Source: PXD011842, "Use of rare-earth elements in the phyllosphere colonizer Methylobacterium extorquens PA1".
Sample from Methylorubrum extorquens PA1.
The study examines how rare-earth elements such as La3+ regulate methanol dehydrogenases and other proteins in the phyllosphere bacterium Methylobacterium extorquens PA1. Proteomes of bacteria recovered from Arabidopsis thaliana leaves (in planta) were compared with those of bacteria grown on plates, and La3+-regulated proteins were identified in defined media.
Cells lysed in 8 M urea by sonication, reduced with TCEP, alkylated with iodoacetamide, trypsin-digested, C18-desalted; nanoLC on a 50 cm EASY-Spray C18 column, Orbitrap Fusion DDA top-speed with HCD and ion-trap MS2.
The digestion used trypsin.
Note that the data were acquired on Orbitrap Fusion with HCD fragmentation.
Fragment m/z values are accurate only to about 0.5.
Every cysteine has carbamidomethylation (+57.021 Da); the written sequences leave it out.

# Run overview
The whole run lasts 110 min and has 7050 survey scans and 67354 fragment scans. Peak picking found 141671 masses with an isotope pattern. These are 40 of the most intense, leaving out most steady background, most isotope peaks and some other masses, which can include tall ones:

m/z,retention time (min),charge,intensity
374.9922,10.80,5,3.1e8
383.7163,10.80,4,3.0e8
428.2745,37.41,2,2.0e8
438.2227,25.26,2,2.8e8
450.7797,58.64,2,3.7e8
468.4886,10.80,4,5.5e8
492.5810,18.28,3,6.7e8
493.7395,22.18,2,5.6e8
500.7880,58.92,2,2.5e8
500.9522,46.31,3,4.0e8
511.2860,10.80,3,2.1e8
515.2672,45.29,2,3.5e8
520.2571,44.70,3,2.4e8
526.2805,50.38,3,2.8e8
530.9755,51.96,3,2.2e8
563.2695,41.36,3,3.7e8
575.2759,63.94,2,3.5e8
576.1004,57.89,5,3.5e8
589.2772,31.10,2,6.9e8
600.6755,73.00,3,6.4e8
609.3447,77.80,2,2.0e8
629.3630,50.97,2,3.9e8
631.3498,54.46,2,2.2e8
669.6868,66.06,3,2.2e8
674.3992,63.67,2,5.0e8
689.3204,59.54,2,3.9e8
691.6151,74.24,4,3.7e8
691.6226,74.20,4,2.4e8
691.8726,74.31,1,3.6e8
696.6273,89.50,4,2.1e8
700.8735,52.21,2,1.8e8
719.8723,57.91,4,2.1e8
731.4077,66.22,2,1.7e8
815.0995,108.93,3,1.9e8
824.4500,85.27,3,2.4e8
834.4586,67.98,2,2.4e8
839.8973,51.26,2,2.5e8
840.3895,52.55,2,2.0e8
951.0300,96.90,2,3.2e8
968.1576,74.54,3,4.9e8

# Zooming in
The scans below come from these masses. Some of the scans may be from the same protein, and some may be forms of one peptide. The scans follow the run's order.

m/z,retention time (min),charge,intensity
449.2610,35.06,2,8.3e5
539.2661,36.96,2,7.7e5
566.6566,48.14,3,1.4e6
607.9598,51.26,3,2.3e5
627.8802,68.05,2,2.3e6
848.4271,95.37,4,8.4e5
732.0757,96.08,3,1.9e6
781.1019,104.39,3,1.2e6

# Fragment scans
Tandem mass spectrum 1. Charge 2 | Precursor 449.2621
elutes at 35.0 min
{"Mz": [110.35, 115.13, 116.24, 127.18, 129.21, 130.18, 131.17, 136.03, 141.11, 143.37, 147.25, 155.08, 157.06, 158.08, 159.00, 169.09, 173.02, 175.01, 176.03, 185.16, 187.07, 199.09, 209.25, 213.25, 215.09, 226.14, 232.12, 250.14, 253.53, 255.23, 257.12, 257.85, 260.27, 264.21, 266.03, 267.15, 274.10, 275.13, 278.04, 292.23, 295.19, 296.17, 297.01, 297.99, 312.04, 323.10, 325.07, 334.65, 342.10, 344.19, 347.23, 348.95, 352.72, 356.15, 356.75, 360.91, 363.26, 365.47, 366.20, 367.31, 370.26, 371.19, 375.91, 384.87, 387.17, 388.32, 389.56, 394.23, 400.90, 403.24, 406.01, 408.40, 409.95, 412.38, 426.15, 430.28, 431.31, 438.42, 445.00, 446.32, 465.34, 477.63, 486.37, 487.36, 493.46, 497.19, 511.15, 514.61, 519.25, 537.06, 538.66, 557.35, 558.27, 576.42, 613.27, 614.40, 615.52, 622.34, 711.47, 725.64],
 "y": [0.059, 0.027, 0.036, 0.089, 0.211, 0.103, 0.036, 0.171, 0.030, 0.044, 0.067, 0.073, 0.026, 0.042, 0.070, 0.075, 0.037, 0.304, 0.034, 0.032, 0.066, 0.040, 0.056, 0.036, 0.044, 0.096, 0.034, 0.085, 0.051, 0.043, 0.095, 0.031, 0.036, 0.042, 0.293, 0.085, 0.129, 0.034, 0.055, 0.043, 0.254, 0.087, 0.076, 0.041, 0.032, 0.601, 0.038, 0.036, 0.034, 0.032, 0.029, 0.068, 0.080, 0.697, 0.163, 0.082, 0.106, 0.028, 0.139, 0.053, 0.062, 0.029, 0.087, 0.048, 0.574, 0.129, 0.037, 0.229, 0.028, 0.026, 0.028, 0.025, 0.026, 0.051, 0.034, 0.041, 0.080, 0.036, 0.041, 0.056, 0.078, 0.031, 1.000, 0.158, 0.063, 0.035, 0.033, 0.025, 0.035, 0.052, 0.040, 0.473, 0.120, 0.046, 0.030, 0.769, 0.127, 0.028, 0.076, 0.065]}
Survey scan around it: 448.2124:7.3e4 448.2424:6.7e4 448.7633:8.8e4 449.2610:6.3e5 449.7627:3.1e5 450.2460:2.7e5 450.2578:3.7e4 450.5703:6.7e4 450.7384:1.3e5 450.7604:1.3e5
Match: EGPGAVLVR (confidence 99%)
Explained peaks: y1 175.01, y2 274.10, y3 387.17, y4 486.37, y5 557.35, y6 614.40, y7 711.47, y7++ 356.15, b2 187.07, b6 511.15, y2-NH3 257.12, b2-H2O 169.09, b3-H2O 266.03, b4-H2O 323.10, b5-H2O 394.23, a2 159.00, y3 isotope 388.32, y4 isotope 487.36, y5 isotope 558.27, y6 isotope 615.52

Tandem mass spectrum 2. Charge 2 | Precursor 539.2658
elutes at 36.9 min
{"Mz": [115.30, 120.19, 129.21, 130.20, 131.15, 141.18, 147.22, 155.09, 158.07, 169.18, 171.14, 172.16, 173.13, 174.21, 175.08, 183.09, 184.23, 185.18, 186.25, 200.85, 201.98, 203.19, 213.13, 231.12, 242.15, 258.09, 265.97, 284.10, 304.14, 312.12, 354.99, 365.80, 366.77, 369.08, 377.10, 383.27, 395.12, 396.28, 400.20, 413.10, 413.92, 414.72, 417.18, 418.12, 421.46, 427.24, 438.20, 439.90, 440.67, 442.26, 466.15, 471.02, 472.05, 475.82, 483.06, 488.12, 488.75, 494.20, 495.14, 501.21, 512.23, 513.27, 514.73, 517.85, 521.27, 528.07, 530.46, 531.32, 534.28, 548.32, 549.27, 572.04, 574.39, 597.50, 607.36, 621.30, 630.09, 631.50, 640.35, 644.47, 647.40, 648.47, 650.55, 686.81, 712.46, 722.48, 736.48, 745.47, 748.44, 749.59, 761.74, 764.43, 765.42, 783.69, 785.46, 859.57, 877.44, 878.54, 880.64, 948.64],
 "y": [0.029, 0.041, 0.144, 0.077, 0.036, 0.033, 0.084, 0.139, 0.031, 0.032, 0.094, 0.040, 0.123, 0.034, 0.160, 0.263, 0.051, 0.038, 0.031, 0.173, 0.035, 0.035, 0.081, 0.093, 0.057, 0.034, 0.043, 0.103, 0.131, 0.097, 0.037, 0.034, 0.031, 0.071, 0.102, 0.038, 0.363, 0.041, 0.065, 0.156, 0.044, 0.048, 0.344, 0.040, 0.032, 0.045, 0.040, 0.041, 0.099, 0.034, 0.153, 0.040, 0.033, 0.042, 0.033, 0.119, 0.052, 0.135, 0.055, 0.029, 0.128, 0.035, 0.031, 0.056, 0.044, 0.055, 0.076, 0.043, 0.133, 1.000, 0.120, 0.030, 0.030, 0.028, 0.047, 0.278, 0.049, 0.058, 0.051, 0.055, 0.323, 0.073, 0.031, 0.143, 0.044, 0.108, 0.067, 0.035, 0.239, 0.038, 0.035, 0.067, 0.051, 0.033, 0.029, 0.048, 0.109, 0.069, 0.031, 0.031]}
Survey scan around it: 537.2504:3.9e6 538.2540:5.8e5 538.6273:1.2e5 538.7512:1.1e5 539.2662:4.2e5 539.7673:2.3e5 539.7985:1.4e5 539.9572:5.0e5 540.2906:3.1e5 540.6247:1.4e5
Match: EAETVMLER (confidence 99%)
Explained peaks: y1 175.08, y2 304.14, y3 417.18, y4 548.32, y5 647.40, y6 748.44, y7 877.44, y1-NH3 158.07, y3-NH3 400.20, b2-H2O 183.09, b3-H2O 312.12, b4-H2O 413.10, b5-H2O 512.23, a2 173.13, b4-H2O isotope 413.92, y3 isotope 418.12, b5-H2O isotope 513.27, y4 isotope 549.27, y5 isotope 648.47, y6 isotope 749.59, y7 isotope 878.54

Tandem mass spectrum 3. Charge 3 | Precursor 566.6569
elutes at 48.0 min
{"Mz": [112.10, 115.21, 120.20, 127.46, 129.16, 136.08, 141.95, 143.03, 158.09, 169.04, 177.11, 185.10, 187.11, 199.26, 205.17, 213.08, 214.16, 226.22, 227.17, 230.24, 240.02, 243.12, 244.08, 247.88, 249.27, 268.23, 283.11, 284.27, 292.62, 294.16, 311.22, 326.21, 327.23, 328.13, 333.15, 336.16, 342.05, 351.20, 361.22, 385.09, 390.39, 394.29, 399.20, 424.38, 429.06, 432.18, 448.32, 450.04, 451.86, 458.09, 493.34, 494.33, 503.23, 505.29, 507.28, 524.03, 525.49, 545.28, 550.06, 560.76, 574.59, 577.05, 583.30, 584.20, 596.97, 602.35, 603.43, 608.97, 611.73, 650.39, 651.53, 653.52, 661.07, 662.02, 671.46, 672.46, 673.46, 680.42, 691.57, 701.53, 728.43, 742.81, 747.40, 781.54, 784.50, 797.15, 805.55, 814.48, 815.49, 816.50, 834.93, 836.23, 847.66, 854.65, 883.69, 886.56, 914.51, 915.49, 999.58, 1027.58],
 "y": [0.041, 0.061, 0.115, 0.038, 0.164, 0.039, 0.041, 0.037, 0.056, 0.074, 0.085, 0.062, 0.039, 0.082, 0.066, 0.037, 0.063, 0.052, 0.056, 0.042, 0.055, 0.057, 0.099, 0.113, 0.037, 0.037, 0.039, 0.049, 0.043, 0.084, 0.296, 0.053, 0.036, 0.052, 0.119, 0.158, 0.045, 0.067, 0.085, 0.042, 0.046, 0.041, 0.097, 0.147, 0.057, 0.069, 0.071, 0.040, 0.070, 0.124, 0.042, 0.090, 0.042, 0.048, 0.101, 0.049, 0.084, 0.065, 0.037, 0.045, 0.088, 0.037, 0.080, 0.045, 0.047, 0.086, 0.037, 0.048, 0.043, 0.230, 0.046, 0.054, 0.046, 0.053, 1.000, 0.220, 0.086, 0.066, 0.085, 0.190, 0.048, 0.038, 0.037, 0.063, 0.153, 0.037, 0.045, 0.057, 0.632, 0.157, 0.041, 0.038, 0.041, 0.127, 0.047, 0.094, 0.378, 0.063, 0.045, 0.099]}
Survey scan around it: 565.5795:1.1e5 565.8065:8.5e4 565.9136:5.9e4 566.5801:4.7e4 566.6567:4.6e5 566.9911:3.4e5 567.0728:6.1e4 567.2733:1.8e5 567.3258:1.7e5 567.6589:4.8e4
Match: ARDTASVNVLPAAAITK (confidence 99%)
Explained peaks: y3 361.22, y7 671.46, y7++ 336.16, y8 784.50, y9 883.69, b6 602.35, b7 701.53, b8 815.49, b9 914.51, b9++ 458.09, b10 1027.58, y1-H2O 129.16, y2-H2O 230.24, b3-NH3 326.21, b8-H2O++ 399.20, b6 isotope 603.43, y7 isotope 672.46, b8 isotope 816.50, b9 isotope 915.49

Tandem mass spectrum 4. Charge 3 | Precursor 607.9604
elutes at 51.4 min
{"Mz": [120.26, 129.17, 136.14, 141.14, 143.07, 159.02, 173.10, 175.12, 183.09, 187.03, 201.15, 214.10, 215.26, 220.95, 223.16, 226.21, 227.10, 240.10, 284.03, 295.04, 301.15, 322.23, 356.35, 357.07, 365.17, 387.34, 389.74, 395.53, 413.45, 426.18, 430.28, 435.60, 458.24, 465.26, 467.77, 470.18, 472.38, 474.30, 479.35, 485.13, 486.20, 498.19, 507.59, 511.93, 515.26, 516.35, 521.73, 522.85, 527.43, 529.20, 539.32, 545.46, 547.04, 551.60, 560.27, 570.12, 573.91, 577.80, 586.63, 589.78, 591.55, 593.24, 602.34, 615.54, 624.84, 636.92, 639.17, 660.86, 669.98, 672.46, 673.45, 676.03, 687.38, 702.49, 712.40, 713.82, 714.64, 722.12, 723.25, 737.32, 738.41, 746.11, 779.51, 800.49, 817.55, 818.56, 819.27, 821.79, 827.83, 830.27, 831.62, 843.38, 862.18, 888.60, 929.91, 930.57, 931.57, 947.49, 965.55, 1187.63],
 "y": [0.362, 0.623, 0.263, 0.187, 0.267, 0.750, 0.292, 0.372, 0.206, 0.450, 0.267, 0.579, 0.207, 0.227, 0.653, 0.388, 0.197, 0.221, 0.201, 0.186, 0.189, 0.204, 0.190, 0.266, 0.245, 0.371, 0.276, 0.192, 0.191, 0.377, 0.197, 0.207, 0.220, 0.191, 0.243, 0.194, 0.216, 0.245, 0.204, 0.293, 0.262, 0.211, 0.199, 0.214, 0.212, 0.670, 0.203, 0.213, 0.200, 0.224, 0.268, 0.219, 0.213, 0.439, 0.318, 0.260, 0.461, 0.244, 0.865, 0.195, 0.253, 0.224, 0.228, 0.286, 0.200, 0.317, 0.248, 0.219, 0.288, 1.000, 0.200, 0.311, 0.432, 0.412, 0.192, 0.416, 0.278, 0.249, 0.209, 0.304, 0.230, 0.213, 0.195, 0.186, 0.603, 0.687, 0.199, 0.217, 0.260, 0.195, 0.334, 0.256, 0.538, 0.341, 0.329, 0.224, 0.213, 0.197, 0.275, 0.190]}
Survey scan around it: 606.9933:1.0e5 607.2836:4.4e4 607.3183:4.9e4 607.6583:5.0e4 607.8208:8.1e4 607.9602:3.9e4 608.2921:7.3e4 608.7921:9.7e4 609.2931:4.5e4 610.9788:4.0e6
Match: YHAAMISCADSVEIVR (confidence 99%)
Explained peaks: y1 175.12, y3 387.34, y4 516.35, y5 615.54, y6 702.49, y7 817.55, y8 888.60, y11++ 624.84, y15++ 830.27, b2 301.15, b6 687.38, b8++ 467.77, y7-NH3 800.49, prec-H2O+++ 602.34, imm(Y) 136.14

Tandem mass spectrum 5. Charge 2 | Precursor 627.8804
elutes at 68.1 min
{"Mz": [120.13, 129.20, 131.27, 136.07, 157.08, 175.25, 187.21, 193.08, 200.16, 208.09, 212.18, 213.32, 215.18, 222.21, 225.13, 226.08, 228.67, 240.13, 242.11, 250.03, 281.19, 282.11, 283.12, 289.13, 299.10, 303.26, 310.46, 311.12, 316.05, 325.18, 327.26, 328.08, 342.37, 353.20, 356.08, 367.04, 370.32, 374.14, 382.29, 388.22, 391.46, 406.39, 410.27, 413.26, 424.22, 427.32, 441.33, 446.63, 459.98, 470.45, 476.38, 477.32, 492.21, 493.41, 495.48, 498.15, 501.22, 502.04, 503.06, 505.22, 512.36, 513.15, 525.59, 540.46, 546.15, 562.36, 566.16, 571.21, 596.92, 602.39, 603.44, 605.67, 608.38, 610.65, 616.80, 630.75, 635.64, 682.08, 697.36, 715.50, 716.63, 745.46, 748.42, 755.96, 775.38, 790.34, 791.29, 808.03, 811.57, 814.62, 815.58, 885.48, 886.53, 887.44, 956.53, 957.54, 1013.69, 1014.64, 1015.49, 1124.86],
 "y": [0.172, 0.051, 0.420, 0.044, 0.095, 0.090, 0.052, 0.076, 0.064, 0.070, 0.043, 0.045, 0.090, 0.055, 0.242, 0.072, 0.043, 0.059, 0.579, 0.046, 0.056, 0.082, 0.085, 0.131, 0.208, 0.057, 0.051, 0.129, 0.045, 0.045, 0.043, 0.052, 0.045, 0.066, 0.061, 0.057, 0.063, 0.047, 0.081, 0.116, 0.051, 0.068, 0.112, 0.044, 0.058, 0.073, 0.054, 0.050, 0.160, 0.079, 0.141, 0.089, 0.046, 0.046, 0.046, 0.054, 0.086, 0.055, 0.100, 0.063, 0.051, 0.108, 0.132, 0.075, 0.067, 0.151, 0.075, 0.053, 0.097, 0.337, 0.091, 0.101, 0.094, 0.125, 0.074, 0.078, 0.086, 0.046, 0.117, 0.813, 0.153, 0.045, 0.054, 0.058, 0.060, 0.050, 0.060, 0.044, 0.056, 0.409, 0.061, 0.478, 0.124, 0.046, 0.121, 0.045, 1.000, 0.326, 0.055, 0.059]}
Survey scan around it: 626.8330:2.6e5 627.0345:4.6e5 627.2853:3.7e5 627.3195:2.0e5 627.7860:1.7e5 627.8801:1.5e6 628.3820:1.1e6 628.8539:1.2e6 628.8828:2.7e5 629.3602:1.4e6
Match: LQGAAVLTLVGGR (confidence 99%)
Explained peaks: y1 175.25, y3 289.13, y4 388.22, y5 501.22, y6 602.39, y7 715.50, y8 814.62, y9 885.48, y10 956.53, y11 1013.69, b2 242.11, b3 299.10, b5 441.33, y1-H2O 157.08, y2-NH3 215.18, y7-H2O 697.36, y12-H2O++ 562.36, b2-NH3 225.13, b3-H2O 281.19, b3-NH3 282.11, b4-NH3 353.20, b5-NH3 424.22, a5 413.26, y6 isotope 603.44, y7 isotope 716.63, y8 isotope 815.58, y9 isotope 886.53, y10 isotope 957.54, y11 isotope 1014.64

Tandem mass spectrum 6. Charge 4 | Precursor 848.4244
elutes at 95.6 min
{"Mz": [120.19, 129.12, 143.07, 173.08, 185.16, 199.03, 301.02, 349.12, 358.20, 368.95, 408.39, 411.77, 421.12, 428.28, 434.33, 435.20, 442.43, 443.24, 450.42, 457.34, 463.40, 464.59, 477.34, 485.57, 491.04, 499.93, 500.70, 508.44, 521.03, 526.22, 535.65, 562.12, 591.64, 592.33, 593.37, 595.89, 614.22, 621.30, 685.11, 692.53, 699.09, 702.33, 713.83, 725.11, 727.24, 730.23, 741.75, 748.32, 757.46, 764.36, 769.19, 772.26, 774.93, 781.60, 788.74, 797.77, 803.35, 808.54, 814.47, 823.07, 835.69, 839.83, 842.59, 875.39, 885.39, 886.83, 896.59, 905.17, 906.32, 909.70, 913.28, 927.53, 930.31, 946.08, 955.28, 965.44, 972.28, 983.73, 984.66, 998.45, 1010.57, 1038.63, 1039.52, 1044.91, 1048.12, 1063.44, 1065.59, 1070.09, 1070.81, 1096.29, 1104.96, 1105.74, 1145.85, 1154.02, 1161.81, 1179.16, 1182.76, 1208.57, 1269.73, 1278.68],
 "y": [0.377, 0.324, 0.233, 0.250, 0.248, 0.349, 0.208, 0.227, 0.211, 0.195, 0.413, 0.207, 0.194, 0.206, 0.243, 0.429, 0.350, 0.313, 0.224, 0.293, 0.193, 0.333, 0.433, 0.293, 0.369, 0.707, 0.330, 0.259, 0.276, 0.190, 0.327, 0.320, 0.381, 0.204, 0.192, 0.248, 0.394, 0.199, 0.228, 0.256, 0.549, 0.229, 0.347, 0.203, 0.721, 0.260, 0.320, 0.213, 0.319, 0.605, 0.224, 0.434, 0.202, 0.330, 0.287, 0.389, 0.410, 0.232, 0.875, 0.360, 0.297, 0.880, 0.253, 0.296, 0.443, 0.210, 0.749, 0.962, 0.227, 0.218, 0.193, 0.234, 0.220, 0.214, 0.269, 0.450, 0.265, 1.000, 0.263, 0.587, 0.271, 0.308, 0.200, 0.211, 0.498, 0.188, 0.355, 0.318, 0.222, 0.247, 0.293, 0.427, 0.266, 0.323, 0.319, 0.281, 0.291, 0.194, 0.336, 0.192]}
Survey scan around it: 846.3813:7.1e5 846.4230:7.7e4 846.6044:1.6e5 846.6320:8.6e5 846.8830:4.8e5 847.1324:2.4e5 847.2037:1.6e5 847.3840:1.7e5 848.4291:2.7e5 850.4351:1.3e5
Match: EDDRQAVIAALNEGVIDVIVSDHN[Deamidated]PQDVETK (confidence 30%) or EDDRQAVIAALN[Deamidated]EGVIDVIVSDHNPQDVETK (confidence 10%) or EDDRQAVIAALNEGVIDVIVSDHNPQ[Deamidated]DVETK (confidence 10%)
Too few site-determining ions to place the modification firmly.
Explained peaks (top candidate): y18++ 983.73, y19++ 1048.12, y21++ 1161.81, y21+++ 774.93, b6++ 358.20, b7 814.47, b8 927.53, b8++ 464.59, b9 998.45, b9++ 499.93, b10++ 535.65, b11 1182.76, y1-H2O 129.12, y6-NH3 702.33, b12-H2O 1278.68, b18-H2O++ or y17-H2O++ 946.08, y17++ or b18++ 955.28, b21++ or y20++ 1104.96

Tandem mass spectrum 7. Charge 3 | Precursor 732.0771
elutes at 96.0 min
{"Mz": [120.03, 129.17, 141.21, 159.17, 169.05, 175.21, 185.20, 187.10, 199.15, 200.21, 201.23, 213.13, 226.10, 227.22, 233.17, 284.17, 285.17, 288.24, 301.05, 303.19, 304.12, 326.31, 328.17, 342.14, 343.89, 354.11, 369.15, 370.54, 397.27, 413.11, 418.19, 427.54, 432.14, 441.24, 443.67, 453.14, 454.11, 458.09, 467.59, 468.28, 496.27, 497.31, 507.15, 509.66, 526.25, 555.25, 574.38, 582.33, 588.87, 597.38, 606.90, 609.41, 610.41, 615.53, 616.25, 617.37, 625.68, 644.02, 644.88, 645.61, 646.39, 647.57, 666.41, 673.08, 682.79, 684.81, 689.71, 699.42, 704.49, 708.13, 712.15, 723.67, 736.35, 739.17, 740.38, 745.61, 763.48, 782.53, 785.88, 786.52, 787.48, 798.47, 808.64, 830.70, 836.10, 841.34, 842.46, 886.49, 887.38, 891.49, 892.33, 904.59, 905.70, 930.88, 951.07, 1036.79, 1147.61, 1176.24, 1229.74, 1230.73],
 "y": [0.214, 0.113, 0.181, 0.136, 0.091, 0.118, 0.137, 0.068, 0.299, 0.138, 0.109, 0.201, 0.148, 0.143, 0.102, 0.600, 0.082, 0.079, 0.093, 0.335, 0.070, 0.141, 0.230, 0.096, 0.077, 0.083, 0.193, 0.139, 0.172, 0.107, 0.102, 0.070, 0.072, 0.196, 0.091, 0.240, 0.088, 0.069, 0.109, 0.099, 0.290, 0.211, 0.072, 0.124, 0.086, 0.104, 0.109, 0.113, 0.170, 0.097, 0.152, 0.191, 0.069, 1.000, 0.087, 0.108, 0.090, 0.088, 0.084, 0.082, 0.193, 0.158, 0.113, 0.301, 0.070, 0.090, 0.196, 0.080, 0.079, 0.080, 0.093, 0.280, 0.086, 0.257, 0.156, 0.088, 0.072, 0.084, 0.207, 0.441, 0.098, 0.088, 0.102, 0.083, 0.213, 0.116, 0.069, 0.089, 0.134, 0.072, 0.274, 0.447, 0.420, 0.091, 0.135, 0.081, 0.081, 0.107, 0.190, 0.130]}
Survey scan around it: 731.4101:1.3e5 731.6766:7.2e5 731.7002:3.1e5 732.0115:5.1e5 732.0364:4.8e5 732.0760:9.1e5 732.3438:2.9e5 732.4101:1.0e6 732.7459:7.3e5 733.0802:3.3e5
Match: GAPADLVLIDPDLPYLLDKR (confidence 99%)
Explained peaks: y1 175.21, y2 303.19, y3 418.19, y7 904.59, y10 1229.74, y10++ 615.53, y11++ 673.08, y15++ 892.33, b2 129.17, b3 226.10, b6-H2O 507.15, y10 isotope 1230.73

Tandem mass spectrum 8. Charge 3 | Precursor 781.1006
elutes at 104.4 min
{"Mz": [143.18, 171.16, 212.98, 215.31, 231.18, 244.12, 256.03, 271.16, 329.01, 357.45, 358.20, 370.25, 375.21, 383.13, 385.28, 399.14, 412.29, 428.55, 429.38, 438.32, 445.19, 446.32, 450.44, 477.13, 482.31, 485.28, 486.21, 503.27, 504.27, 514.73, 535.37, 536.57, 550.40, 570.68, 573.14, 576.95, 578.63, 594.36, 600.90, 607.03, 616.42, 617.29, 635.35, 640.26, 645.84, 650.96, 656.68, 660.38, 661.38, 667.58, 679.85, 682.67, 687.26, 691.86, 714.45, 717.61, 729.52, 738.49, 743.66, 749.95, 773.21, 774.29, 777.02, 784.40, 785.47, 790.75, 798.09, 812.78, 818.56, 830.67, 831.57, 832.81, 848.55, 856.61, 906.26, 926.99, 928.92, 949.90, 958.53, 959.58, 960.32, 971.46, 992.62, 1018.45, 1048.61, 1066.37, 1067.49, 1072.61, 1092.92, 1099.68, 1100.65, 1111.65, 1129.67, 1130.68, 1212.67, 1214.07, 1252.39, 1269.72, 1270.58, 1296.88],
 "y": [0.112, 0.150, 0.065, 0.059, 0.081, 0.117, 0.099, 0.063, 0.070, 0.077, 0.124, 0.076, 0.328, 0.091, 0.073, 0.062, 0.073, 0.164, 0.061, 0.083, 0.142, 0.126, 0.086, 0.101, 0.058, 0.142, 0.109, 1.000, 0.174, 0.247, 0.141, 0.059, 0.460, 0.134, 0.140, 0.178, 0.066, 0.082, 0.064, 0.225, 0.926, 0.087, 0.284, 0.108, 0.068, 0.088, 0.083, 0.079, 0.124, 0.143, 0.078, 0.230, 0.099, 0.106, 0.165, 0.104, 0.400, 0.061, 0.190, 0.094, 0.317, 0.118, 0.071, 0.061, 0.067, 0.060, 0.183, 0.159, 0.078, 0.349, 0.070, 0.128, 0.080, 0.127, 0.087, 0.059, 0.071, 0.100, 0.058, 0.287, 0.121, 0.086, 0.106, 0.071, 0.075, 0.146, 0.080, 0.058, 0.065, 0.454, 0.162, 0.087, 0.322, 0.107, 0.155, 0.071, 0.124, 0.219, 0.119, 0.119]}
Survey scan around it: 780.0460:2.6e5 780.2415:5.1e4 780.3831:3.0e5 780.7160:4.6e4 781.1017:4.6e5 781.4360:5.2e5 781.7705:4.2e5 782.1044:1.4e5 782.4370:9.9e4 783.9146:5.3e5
Match: RLPFAEAADGALGIETLLGASLR (confidence 99%)
Explained peaks: y3 375.21, y4 446.32, y5 503.27, y6 616.42, y7 729.52, y8 830.67, y9 959.58, y10 1072.61, y11 1129.67, y15++ 743.66, b6 714.45, b7 785.47, b8 856.61, b9 971.46, b10++ 514.73, b11 1099.68, b11++ 550.40, b12 1212.67, b12++ 607.03, b13 1269.72, b13++ 635.35, b14++ 691.86, y2-NH3 271.16, y5-H2O 485.28, y11-H2O 1111.65, b16-H2O++ 798.09, y5 isotope 504.27, y6 isotope 617.29, y8 isotope 831.57, b11 isotope 1100.65, y11 isotope 1130.68, b13 isotope 1270.58

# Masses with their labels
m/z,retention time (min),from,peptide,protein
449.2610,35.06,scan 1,EGPGAVLVR,pyrC
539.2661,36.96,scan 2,EAETVMLER,pyrC
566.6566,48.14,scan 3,ARDTASVNVLPAAAITK,pyrC
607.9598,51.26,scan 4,YHAAMISCADSVEIVR,pyrC
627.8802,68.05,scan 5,LQGAAVLTLVGGR,pyrC
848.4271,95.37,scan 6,EDDRQAVIAALNEGVIDVIVSDHN[Deamidated]PQDVETK (only a guess),"pyrC, if the peptide is right"
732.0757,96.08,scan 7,GAPADLVLIDPDLPYLLDKR,pyrC
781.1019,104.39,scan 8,RLPFAEAADGALGIETLLGASLR,pyrC

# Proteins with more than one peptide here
- Scans 1, 2, 3, 4, 5, 7 and 8: 7 peptides of Dihydroorotase (pyrC, B7KW99, Methylorubrum extorquens). These scans cover residues 19-27, 116-132, 212-220, 232-247, 319-341, 375-394 and 410-422 of its 434 residues. Scan 6 may belong here too.